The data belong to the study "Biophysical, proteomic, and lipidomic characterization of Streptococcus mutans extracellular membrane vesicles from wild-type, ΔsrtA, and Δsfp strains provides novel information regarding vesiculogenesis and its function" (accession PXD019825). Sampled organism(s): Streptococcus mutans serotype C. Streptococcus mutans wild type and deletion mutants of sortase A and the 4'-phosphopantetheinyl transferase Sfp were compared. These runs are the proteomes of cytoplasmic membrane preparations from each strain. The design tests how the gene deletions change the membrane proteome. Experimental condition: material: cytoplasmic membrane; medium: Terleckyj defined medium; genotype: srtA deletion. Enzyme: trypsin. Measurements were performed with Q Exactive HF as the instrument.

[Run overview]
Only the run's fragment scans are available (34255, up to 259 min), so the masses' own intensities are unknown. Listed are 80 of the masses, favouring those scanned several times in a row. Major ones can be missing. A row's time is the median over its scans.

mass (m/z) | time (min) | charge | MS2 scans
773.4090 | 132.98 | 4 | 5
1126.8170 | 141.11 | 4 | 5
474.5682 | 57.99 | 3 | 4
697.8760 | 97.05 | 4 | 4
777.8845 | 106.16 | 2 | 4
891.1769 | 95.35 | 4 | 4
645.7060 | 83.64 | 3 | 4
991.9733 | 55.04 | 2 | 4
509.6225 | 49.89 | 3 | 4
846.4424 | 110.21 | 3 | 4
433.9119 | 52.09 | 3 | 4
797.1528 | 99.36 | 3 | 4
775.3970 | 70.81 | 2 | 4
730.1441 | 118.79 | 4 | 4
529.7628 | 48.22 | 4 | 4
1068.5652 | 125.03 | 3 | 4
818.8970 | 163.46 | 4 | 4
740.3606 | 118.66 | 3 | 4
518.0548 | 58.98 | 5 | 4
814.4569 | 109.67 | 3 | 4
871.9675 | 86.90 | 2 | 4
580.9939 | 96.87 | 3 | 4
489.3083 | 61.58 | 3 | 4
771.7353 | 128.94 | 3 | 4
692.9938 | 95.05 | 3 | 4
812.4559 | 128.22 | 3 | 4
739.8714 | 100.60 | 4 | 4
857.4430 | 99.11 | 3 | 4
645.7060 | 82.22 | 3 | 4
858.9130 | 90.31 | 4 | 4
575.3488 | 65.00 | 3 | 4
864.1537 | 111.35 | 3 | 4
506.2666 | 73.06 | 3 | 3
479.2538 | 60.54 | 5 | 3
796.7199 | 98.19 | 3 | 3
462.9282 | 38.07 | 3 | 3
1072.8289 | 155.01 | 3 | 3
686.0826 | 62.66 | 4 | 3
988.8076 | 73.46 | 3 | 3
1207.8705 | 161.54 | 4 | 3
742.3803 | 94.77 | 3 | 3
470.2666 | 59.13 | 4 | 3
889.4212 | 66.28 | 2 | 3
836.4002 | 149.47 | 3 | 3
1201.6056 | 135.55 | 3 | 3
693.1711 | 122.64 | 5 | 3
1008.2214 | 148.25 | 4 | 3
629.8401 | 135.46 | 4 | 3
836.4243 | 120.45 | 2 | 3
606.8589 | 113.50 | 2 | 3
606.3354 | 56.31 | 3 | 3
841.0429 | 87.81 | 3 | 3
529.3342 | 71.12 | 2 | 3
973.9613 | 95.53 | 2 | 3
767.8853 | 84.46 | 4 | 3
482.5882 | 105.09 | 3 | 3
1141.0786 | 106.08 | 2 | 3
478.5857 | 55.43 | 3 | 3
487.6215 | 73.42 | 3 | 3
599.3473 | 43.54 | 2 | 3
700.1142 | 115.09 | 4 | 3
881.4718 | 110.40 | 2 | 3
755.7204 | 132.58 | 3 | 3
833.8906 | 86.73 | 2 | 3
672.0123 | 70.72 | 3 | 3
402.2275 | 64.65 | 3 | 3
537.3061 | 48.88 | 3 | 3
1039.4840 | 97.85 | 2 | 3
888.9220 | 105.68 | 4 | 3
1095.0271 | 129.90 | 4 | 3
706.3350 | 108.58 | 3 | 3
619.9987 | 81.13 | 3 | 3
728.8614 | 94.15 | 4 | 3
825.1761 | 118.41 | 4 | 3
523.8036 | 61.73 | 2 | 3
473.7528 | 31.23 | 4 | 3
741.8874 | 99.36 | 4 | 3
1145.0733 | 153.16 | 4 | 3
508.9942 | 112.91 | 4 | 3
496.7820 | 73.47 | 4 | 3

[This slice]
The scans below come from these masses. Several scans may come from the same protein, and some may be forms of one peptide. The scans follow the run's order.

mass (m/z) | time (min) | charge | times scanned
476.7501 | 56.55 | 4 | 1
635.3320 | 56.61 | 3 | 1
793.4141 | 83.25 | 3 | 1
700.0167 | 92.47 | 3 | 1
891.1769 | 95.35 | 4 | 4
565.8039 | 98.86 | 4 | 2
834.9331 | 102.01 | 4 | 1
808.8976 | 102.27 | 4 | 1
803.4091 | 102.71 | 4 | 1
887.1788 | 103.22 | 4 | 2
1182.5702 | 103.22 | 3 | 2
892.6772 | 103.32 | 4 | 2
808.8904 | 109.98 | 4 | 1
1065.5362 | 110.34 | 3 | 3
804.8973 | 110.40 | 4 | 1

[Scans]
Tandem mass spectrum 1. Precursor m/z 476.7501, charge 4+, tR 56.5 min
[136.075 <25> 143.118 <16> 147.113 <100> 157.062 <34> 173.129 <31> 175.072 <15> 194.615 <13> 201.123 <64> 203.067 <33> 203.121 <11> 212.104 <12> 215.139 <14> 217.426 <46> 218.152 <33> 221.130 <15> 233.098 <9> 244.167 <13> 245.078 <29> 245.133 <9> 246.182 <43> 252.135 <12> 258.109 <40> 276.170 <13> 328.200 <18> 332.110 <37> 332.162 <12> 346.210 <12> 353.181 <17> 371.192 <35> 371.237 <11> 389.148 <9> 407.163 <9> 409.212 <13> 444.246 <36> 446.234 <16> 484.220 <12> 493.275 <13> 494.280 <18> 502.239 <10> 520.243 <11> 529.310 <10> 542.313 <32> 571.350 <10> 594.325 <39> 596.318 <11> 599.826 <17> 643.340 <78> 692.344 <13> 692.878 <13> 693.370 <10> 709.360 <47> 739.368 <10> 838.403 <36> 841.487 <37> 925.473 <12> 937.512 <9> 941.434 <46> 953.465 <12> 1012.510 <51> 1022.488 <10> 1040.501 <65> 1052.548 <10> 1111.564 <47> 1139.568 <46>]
Assigned peaks:
- 147.113: y1
- 246.182: y2
- 173.129: y3++
- 841.487: y7
- 542.313: y9++
- 599.826: y10++
- 643.340: y11++
- 692.878: y12++
- 201.123: b2
- 520.243: b5
- 371.192: b4-H2O
- 502.239: b5-H2O
- 332.110: int(SDE)
- 332.162: int(TMV)
- 407.163: int(SSTM)
Candidates, best first: {"LSSTMVSDELERPNVVK": "99%"}

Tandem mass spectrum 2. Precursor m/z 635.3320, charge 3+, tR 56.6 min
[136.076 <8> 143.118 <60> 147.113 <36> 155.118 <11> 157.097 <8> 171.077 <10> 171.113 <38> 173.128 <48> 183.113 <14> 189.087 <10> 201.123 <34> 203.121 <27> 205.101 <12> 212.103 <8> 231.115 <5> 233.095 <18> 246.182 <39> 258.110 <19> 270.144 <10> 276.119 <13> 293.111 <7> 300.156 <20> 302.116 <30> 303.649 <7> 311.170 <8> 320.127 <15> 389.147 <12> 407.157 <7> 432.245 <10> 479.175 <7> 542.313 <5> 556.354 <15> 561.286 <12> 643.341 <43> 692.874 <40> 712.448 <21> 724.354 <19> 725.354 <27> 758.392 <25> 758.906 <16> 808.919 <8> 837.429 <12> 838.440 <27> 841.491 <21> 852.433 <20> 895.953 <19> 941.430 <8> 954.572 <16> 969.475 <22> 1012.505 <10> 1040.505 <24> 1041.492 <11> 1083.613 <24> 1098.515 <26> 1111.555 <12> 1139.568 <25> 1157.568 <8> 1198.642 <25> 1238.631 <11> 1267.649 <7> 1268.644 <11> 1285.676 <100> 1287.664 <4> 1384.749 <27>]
The same neutral mass as scan 1, in a different charge state and at about the same time. Shared peaks include that scan's b2, y1, y2, y3++, y7, y9++, y11++ and y12++.
Assigned peaks:
- 147.113: y1
- 246.182: y2
- 173.128: y3++
- 712.448: y6
- 841.491: y7
- 954.572: y8
- 1083.613: y9
- 542.313: y9++
- 1198.642: y10
- 1285.676: y11
- 643.341: y11++
- 1384.749: y12
- 692.874: y12++
- 758.392: y13++
- 808.919: y14++
- 852.433: y15++
- 895.953: y16++
- 201.123: b2
- 1268.644: y11-NH3
- 183.113: b2-H2O
- 270.144: b3-H2O
- 171.077: int(ST-H2O)
- 189.087: int(ST)
- 203.121: int(MV-CO)
- 205.101: int(TM-CO)
- 212.103: int(PN)
- 231.115: int(MV)
- 233.095: int(TM)
- 258.110: int(SST-H2O)
- 276.119: int(SST)
- 302.116: int(STM-H2O)
- 311.170: int(PNV)
- 320.127: int(STM)
- 407.157: int(SSTM)
Candidates, best first: {"LSSTMVSDELERPNVVK": "99%"}

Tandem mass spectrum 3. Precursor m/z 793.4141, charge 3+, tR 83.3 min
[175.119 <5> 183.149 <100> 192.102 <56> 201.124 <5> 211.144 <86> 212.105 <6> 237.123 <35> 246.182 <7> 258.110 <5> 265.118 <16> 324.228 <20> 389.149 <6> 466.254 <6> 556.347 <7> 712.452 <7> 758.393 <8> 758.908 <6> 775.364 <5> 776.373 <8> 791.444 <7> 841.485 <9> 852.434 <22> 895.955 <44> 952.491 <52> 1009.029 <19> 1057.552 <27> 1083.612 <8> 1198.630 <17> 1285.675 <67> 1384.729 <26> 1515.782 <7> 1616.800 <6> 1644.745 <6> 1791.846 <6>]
Relative to scan 2, this peptide measures about 474.25 Da heavier. Recurring here: scan 2's y7, y9, y10, y11, y12, y13++, y15++ and y16++.
Assigned peaks:
- 246.182: y2
- 556.347: y5
- 712.452: y6
- 841.485: y7
- 1083.612: y9
- 1198.630: y10
- 1285.675: y11
- 1384.729: y12
- 1515.782: y13
- 758.393: y13++
- 1616.800: y14
- 852.434: y15++
- 895.955: y16++
- 952.491: y17++
- 1009.029: y18++
- 1057.552: y19++
- 265.118: b2
- 237.123: a2
- 183.149: int(PL-CO)
- 201.124: int(LS)
- 211.144: int(PL)
- 324.228: int(PLL)
Candidates, best first: {"YTPLLSSTMVSDELERPNVVK": "99%"}

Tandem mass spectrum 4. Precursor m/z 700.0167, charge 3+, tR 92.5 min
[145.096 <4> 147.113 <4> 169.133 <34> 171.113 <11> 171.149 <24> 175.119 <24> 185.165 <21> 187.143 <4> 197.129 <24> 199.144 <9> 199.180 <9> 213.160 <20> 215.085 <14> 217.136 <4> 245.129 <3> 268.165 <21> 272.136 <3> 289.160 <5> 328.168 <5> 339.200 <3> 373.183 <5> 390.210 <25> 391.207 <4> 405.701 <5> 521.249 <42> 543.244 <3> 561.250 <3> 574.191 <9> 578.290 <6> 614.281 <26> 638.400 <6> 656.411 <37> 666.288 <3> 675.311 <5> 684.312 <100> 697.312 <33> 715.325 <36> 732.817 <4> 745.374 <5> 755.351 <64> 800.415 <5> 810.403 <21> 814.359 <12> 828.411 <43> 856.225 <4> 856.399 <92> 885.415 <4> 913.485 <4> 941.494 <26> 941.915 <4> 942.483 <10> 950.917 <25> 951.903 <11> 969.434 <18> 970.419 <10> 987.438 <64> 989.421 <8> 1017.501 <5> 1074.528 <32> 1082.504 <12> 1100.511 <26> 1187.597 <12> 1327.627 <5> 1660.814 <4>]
Assigned peaks:
- 175.119: y1
- 289.160: y2
- 390.210: y3
- 521.249: y4
- 684.312: y5
- 755.351: y6
- 856.399: y7
- 987.438: y8
- 1100.511: y9
- 171.113: b2
- 268.165: b3
- 272.136: y2-NH3
- 373.183: y3-NH3
- 969.434: y8-H2O
- 970.419: y8-NH3
- 1082.504: y9-H2O
- 169.133: int(VP-CO)
- 197.129: int(VP)
Candidates, best first: {"AVPVAGSSDTLLMTAYMTNR": "99%"}

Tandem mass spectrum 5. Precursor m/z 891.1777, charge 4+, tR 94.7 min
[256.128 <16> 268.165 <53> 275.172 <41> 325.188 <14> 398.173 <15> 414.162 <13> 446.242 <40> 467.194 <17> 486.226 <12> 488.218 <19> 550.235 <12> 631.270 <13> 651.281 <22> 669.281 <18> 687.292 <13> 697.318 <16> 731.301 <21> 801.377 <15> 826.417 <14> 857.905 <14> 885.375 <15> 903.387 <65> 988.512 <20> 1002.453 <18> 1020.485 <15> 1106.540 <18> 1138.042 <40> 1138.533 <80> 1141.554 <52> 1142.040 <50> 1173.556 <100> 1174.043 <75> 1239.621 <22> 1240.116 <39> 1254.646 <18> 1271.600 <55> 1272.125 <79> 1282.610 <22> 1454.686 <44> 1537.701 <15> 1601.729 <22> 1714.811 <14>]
Assigned peaks:
- 275.172: y3
- 988.512: y9
- 1282.610: y11
- 1454.686: y13
- 1601.729: y14
- 801.377: y14++
- 1714.811: y15
- 857.905: y15++
- 1138.042: y21++
- 1173.556: y22++
- 1271.600: y24++
- 687.292: b6
- 1020.485: b9
- 1141.554: y22-CH4SO++
- 256.128: b3-H2O
- 669.281: b6-H2O
- 903.387: b8-H2O
- 1002.453: b9-H2O
- 268.165: int(AVP)
- 414.162: int(YSY)
- 467.194: int(TAYM)
Candidates, best first: {"TATYSYYAVPVAGSSDTLLM(+15.99)TAYMTNRNEVAGK": "90%"}

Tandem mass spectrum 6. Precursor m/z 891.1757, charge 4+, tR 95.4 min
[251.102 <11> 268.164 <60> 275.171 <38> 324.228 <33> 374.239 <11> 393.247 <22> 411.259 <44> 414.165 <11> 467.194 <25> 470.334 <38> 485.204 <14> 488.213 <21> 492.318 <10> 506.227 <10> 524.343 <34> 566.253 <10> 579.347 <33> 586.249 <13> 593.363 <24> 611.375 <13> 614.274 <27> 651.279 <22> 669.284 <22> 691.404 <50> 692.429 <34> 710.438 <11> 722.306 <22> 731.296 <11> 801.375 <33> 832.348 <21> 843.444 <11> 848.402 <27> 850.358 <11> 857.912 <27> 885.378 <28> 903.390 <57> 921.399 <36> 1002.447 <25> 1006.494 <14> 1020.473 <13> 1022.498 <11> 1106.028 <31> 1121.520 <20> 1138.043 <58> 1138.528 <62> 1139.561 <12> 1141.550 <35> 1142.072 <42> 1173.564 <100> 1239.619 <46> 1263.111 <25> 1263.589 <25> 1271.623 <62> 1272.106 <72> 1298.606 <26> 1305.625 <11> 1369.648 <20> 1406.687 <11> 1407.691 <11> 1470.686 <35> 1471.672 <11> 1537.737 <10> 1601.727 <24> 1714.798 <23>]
The same precursor as scan 5. A modification may sit on another residue here, which would move the fragments between the two sites. The peaks in common include scan 5's y3, y14, y14++, y15, y15++, y21++, y22++ and y24++.
Assigned peaks:
- 275.171: y3
- 374.239: y4
- 1298.606: y11
- 1369.648: y12
- 1470.686: y13
- 1601.727: y14
- 801.375: y14++
- 1714.798: y15
- 857.912: y15++
- 1022.498: y18++
- 1138.043: y21++
- 1173.564: y22++
- 1271.623: y24++
- 850.358: b7
- 921.399: b8
- 1020.473: b9
- 1537.737: y14-CH4SO
- 1141.550: y22-CH4SO++
- 1239.619: y24-CH4SO++
- 1263.111: y24-NH3++
- 506.227: b5-H2O
- 669.284: b6-H2O
- 832.348: b7-H2O
- 903.390: b8-H2O
- 1002.447: b9-H2O
- 268.164: int(AVP)
- 414.165: int(YSY)
- 467.194: int(MTAY)
- 485.204: int(SYYA)
Candidates, best first: {"TATYSYYAVPVAGSSDTLLMTAYM(+15.99)TNRNEVAGK": "90%"}

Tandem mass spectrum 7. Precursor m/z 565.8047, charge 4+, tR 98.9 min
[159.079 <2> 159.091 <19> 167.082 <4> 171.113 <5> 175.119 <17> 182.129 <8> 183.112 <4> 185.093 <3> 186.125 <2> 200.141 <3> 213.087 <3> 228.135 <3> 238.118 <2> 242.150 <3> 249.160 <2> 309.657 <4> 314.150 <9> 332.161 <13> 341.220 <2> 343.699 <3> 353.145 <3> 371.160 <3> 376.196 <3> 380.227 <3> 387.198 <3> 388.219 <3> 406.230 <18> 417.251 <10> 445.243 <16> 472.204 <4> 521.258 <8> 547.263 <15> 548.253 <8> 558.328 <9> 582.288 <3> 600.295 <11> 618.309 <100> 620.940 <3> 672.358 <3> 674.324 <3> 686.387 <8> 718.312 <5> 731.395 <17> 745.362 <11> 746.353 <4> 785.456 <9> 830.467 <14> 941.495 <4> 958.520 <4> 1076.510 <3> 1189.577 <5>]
Assigned peaks:
- 406.230: y4
- 521.258: y5
- 618.309: y6
- 309.657: y6++
- 731.395: y7
- 830.467: y8
- 958.520: y9
- 186.125: b2
- 387.198: b4
- 674.324: b6
- 745.362: b7
- 1076.510: b10
- 388.219: y4-H2O
- 600.295: y6-H2O
- 941.495: y9-NH3
- 167.082: int(PS-H2O)
- 185.093: int(PS)
- 200.141: int(QV-CO)
- 213.087: int(PD)
- 228.135: int(QV)
- 242.150: int(IQ)
- 314.150: int(PSF-H2O)
- 332.161: int(PSF)
- 341.220: int(IQV)
- 445.243: int(PSFL)
- 472.204: int(PDGTT)
- 558.328: int(PSFLI)
- 686.387: int(PSFLIQ)
- 159.091: Imm-W
Candidates, best first: {"GKNSTWAPSFLIQVLPDGTTK": "99%"}

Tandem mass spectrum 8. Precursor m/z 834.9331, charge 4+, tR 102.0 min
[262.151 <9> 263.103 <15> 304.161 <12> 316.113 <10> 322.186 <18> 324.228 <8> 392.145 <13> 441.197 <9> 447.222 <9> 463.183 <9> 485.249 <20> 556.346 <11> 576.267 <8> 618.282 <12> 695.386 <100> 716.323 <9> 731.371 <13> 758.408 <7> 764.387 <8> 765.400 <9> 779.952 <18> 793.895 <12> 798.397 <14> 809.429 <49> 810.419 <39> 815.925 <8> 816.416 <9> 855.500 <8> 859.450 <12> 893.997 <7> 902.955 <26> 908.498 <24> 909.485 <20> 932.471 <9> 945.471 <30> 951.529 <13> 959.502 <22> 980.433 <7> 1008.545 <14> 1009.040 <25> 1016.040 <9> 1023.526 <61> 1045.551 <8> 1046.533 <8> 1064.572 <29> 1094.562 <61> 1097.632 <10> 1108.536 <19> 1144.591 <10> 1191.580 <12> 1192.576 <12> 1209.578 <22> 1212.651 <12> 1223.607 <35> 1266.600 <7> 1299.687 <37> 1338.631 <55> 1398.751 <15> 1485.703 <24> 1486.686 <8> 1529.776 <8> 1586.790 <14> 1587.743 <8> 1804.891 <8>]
Assigned peaks:
- 556.346: y5
- 855.500: y7
- 1097.632: y9
- 1212.651: y10
- 1299.687: y11
- 1398.751: y12
- 1529.776: y13
- 765.400: y13++
- 815.925: y14++
- 859.450: y15++
- 1804.891: y16
- 902.955: y16++
- 959.502: y17++
- 1016.040: y18++
- 1064.572: y19++
- 798.397: b7
- 945.471: b8
- 1108.536: b9
- 1209.578: b10
- 810.419: b14++
- 1191.580: b10-H2O
- 1586.790: b28-H2O++
- 324.228: int(PLL)
- 441.197: int(PEVD)
- 716.323: int(PEVDQF)
- 1192.576: b10-H2O 13C
Candidates, best first: {"KTPEVDQFYTPLLSSTMVSDELE(+14.02)RPNVVK": "70%", "KTPEVDQFYTPLLSSTMVSDELER(+14.02)PNVVK": "15%", "KTPEVDQFYTPLLSSTMVSDE(+14.02)LERPNVVK": "5%"}
The doubt is over which residue is modified.

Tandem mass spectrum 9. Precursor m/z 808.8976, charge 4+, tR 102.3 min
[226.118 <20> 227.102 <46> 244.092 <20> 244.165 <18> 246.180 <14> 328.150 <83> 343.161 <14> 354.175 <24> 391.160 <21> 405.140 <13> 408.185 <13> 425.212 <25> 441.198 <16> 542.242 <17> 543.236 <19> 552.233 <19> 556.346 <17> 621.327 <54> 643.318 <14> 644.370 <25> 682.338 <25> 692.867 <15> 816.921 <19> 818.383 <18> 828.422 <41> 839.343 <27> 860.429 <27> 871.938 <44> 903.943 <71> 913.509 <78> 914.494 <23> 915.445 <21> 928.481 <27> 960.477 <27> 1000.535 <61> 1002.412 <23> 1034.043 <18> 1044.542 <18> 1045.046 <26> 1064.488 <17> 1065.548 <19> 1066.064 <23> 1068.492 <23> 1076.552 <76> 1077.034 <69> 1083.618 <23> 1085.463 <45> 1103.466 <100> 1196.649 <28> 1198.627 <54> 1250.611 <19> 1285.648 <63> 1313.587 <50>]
Assigned peaks:
- 246.180: y2
- 556.346: y5
- 1083.618: y9
- 1198.627: y10
- 1285.648: y11
- 692.867: y12++
- 816.921: y14++
- 860.429: y15++
- 903.943: y16++
- 960.477: y17++
- 1065.548: y19++
- 328.150: b3
- 839.343: b7
- 1002.412: b8
- 1103.466: b9
- 1313.587: b11
- 928.481: y17-CH4SO++
- 1085.463: b9-H2O
Candidates, best first: {"TPEVDQFYTPLLSSTM(+15.99)VSDELERPNVVK with a sodium ion in place of a proton (+21.982 Da); the site is not settled": "40%"}

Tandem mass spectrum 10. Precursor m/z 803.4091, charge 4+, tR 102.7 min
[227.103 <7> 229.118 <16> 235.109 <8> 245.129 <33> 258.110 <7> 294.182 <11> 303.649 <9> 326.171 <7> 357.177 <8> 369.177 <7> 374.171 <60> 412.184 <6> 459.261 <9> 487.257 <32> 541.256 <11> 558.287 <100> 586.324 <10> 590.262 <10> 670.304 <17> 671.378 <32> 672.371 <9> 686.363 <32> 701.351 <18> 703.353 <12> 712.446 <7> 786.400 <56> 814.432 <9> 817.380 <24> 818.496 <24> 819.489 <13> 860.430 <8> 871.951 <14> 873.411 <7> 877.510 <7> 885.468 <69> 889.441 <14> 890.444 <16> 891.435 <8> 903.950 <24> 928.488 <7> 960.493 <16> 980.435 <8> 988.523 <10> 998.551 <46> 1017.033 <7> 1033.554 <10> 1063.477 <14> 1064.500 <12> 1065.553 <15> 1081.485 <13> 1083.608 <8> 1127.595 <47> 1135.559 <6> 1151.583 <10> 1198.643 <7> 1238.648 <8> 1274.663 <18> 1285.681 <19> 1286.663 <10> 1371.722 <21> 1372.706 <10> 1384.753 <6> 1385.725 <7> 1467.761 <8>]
Compared with scan 3, the neutral mass is about 832.39 Da heavier. The peaks in common include scan 3's y6, y9, y10, y11 and y12.
Assigned peaks:
- 712.446: y6
- 1083.608: y9
- 1198.643: y10
- 1285.681: y11
- 1384.753: y12
- 860.430: y15++
- 903.950: y16++
- 960.493: y17++
- 1017.033: y18++
- 1065.553: y19++
- 890.444: y23+++
- 670.304: b6
- 817.380: b7
- 980.435: b8
- 1081.485: b9
- 871.951: y16-CH4SO++
- 928.488: y17-CH4SO++
- 1033.554: y19-CH4SO++
- 1063.477: b9-H2O
Candidates, best first: {"TPEVDQFYTPLLSSTM(+15.99)VSDELERPNVVK": "90%"}

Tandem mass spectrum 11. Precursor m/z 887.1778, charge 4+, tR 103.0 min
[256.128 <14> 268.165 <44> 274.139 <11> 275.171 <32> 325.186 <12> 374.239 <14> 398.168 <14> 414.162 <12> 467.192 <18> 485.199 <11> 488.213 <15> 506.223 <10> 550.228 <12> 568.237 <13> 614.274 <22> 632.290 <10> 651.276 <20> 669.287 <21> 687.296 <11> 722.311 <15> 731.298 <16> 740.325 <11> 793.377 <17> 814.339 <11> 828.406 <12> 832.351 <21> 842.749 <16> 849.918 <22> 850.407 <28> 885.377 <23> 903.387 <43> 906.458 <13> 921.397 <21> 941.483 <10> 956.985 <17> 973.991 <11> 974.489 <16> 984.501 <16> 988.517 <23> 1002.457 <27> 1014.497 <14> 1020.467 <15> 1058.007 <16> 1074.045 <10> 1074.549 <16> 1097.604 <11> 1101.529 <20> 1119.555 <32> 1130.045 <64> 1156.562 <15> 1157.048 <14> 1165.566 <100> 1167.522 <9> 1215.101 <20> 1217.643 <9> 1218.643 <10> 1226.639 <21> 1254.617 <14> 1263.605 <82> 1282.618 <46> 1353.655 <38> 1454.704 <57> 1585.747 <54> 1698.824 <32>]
Against scan 6, this peptide measures about 15.99 Da lighter. The peaks in common include scan 6's b8, b9, y3 and y4. Shifted by that mass, divided by the ion's charge: that scan's y11 to 1282.618, y12 to 1353.655, y13 to 1454.704, y14 to 1585.747, y14++ to 793.377.
Assigned peaks:
- 275.171: y3
- 374.239: y4
- 988.517: y9
- 1119.555: y10
- 1282.618: y11
- 1353.655: y12
- 1454.704: y13
- 1585.747: y14
- 793.377: y14++
- 1698.824: y15
- 849.918: y15++
- 906.458: y16++
- 956.985: y17++
- 1014.497: y18++
- 1058.007: y19++
- 1101.529: y20++
- 1130.045: y21++
- 1165.566: y22++
- 1215.101: y23++
- 1263.605: y24++
- 842.749: y24+++
- 274.139: b3
- 687.296: b6
- 921.397: b8
- 1020.467: b9
- 1156.562: y22-H2O++
- 1157.048: y22-NH3++
- 1254.617: y24-H2O++
- 256.128: b3-H2O
- 506.223: b5-H2O
- 669.287: b6-H2O
- 832.351: b7-H2O
- 903.387: b8-H2O
- 1002.457: b9-H2O
- 268.165: int(AVP)
- 325.186: int(PVAG)
- 398.168: int(YYA)
- 414.162: int(YSY)
- 467.192: int(MTAY)
- 485.199: int(SYYA)
Candidates, best first: {"TATYSYYAVPVAGSSDTLLMTAYMTNRNEVAGK": "99%"}

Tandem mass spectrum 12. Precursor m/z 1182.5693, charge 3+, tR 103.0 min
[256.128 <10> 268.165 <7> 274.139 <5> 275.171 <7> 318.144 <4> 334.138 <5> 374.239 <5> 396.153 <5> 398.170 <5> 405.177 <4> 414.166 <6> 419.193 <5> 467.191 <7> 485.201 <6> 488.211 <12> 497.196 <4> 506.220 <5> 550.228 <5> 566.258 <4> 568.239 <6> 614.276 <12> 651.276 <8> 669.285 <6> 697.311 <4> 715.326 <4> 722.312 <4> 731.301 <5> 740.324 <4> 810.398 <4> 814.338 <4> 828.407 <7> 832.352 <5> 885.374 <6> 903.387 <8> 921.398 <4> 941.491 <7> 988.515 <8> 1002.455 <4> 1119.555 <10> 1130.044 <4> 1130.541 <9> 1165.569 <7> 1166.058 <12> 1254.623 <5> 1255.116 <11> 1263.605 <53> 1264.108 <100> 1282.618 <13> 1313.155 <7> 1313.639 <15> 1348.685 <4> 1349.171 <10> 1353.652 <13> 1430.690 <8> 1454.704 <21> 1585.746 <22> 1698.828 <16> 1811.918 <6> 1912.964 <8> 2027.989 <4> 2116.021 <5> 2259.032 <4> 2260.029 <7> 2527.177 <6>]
The same neutral mass as scan 11, in a different charge state and at about the same time. Shared peaks include that scan's y10, y11, y12, y13, y14, y15, y21++ and y22++.
Assigned peaks:
- 275.171: y3
- 374.239: y4
- 988.515: y9
- 1119.555: y10
- 1282.618: y11
- 1353.652: y12
- 1454.704: y13
- 1585.746: y14
- 1698.828: y15
- 1811.918: y16
- 1912.964: y17
- 2027.989: y18
- 1130.044: y21++
- 1165.569: y22++
- 1313.155: y25++
- 1348.685: y26++
- 274.139: b3
- 921.398: b8
- 1254.623: y24-H2O++
- 1255.116: y24-NH3++
- 256.128: b3-H2O
- 419.193: b4-H2O
- 506.220: b5-H2O
- 669.285: b6-H2O
- 832.352: b7-H2O
- 903.387: b8-H2O
- 1002.455: b9-H2O
- 268.165: int(AVP)
- 396.153: int(YSY-H2O)
- 398.170: int(YYA)
- 414.166: int(YSY)
- 485.201: int(SYYA)
- 1130.541: y21++ 13C
Candidates, best first: {"TATYSYYAVPVAGSSDTLLMTAYMTNRNEVAGK": "99%"}

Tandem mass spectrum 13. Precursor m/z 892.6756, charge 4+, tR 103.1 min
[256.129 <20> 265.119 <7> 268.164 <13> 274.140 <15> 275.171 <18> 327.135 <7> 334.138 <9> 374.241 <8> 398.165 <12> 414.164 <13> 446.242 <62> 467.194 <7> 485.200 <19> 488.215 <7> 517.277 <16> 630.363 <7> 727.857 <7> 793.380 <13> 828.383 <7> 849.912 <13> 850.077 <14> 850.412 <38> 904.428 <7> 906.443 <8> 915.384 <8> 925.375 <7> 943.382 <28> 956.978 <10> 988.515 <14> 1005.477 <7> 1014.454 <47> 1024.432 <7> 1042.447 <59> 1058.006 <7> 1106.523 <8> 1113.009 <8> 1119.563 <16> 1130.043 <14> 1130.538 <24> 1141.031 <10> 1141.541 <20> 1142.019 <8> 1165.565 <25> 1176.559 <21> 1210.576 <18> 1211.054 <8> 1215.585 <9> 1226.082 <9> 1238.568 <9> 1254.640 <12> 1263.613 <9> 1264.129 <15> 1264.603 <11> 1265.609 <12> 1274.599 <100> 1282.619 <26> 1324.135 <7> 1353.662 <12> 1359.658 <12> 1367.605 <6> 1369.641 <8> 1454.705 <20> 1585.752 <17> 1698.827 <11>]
Assigned peaks: none
Candidates, best first: unassigned

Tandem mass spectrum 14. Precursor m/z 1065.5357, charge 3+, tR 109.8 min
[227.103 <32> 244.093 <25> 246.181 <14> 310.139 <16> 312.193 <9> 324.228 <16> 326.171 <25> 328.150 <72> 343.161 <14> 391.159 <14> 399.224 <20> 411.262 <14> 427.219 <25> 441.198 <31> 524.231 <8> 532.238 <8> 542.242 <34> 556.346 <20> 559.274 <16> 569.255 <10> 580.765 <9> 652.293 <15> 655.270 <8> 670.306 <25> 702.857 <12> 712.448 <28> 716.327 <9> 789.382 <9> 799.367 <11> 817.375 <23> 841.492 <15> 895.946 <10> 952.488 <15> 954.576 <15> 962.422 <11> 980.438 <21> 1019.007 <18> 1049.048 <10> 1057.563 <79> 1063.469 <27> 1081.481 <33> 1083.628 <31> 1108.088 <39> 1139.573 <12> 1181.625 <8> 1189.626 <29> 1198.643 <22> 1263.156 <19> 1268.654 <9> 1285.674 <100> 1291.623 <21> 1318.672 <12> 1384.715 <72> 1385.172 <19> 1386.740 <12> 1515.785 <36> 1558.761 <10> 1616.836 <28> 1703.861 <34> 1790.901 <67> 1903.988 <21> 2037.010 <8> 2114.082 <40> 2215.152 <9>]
Compared with scan 10, the neutral mass is about 16.02 Da lighter. Shared peaks include that scan's b6, b7, b8, b9, y6, y9, y10 and y11. Shifted by that mass, divided by the ion's charge: scan 10's y16++ to 895.946, y17++ to 952.488, y19++ to 1057.563.
Assigned peaks:
- 246.181: y2
- 556.346: y5
- 712.448: y6
- 841.492: y7
- 954.576: y8
- 1083.628: y9
- 1198.643: y10
- 1285.674: y11
- 1515.785: y13
- 1616.836: y14
- 1703.861: y15
- 1790.901: y16
- 895.946: y16++
- 1903.988: y17
- 952.488: y17++
- 1057.563: y19++
- 2215.152: y20
- 1108.088: y20++
- 1189.626: y21++
- 1263.156: y22++
- 328.150: b3
- 427.219: b4
- 542.242: b5
- 670.306: b6
- 817.375: b7
- 980.438: b8
- 1081.481: b9
- 1291.623: b11
- 1181.625: y10-NH3
- 1268.654: y11-NH3
- 1049.048: y19-NH3++
- 1318.672: y23-NH3++
- 310.139: b3-H2O
- 524.231: b5-H2O
- 652.293: b6-H2O
- 799.367: b7-H2O
- 962.422: b8-H2O
- 1063.469: b9-H2O
- 399.224: a4
- 789.382: a7
- 227.103: int(PE)
- 244.093: int(DQ)
- 312.193: int(TPL)
- 324.228: int(PLL)
- 326.171: int(PEV)
- 343.161: int(VDQ)
- 391.159: int(DQF)
- 411.262: int(PLLS)
- 441.198: int(PEVD)
- 569.255: int(PEVDQ)
- 716.327: int(PEVDQF)
Candidates, best first: {"TPEVDQFYTPLLSSTMVSDELERPNVVK": "98%"}

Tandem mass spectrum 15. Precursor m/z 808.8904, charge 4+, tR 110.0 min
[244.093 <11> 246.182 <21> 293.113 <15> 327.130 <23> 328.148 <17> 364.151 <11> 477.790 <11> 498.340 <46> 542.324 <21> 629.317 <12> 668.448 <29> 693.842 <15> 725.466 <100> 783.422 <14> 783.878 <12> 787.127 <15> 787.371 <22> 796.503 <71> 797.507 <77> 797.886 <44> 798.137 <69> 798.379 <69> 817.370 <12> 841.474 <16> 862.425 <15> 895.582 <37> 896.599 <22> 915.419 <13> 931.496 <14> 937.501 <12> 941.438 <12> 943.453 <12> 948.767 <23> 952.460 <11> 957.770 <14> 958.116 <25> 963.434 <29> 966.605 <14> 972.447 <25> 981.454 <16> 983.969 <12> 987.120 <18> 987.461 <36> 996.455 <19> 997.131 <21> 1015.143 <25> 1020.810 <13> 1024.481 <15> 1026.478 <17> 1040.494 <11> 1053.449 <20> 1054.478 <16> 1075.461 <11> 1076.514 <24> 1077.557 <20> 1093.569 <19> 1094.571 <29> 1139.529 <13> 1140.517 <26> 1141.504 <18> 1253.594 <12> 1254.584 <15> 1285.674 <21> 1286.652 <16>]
Assigned peaks:
- 246.182: y2
- 841.474: y7
- 477.790: y8++
- 1076.514: y19++
- 328.148: b3
- 817.370: b7
Candidates, best first: {"TPEVDQFYTPLLSSTMVSDELERPNVVK + a calcium ion in place of two protons (+37.947 Da) (site open)": "40%"}

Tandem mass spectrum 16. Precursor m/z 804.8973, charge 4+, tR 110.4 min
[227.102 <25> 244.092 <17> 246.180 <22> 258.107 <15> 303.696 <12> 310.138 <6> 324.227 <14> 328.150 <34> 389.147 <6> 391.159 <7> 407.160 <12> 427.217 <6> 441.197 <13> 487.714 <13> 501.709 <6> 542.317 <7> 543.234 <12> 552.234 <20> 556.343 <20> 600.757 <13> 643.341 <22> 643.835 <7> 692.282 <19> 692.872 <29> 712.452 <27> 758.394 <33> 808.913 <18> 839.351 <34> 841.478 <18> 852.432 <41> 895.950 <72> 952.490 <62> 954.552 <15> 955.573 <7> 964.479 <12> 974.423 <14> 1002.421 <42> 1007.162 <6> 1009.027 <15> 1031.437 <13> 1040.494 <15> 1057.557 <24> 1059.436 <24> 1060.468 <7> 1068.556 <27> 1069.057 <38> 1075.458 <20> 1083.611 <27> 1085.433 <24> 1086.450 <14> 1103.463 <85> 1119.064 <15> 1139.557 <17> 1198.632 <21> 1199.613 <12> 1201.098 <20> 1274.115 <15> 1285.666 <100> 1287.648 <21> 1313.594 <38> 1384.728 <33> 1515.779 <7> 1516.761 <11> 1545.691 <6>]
Relative to scan 14, the neutral mass is about 21.97 Da heavier. Recurring here: scan 14's y7, y9, y10, y11, y13, y16++, y17++ and y19++. Shifted by that mass: scan 14's b6 to 692.282, b7 to 839.351, b8 to 1002.421, b9 to 1103.463, b11 to 1313.594.
Assigned peaks:
- 246.180: y2
- 556.343: y5
- 712.452: y6
- 841.478: y7
- 1083.611: y9
- 542.317: y9++
- 1198.632: y10
- 1285.666: y11
- 643.341: y11++
- 1384.728: y12
- 692.872: y12++
- 1515.779: y13
- 758.394: y13++
- 808.913: y14++
- 852.432: y15++
- 895.950: y16++
- 952.490: y17++
- 1009.027: y18++
- 1057.557: y19++
- 328.150: b3
- 427.217: b4
- 692.282: b6
- 839.351: b7
- 1002.421: b8
- 1103.463: b9
- 1313.594: b11
- 310.138: b3-H2O
- 1086.450: b9-NH3
- 974.423: a8
- 227.102: int(PE)
- 324.227: int(PLL)
- 407.160: int(SSTM)
Candidates, best first: {"TPEVDQFYTPLLSSTMVSDELERPNVVK and a sodium ion in place of a proton (+21.982 Da), position not fixed by the fragments": "85%"}

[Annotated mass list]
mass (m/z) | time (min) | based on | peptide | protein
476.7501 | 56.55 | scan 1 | LSSTMVSDELERPNVVK | ftf
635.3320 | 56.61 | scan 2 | LSSTMVSDELERPNVVK | ftf
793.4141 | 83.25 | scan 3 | YTPLLSSTMVSDELERPNVVK | ftf
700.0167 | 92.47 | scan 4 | AVPVAGSSDTLLMTAYMTNR | ftf
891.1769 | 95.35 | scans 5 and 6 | TATYSYYAVPVAGSSDTLLMTAYM(+15.99)TNRNEVAGK | ftf
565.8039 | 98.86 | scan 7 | GKNSTWAPSFLIQVLPDGTTK | ftf
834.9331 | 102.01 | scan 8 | KTPEVDQFYTPLLSSTMVSDELE(+14.02)RPNVVK (site uncertain) | ftf
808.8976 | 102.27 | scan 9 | TPEVDQFYTPLLSSTM(+15.99)VSDELERPNVVK with a sodium ion in place of a proton (+21.982 Da) (unlocalised) (only a guess) | ftf, if the peptide is right
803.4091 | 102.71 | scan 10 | TPEVDQFYTPLLSSTM(+15.99)VSDELERPNVVK | ftf
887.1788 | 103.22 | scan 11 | TATYSYYAVPVAGSSDTLLMTAYMTNRNEVAGK | ftf
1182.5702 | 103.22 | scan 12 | TATYSYYAVPVAGSSDTLLMTAYMTNRNEVAGK | ftf
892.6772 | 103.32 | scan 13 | not assigned | -
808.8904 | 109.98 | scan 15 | TPEVDQFYTPLLSSTMVSDELERPNVVK and a calcium ion in place of two protons (+37.947 Da), position not fixed by the fragments (only a guess) | ftf, if the peptide is right
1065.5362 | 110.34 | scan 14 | TPEVDQFYTPLLSSTMVSDELERPNVVK | ftf
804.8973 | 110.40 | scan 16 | TPEVDQFYTPLLSSTMVSDELERPNVVK plus a sodium ion in place of a proton (+21.982 Da), site not determined | ftf

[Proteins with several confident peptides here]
- Scans 1, 2, 3, 4, 5, 6, 7, 8, 10, 11, 12, 14 and 16: 7 peptides of Levansucrase (ftf, P11701). These scans cover residues 477-505 and 572-625 of its 795 residues. Scans 9 and 15 may belong here too.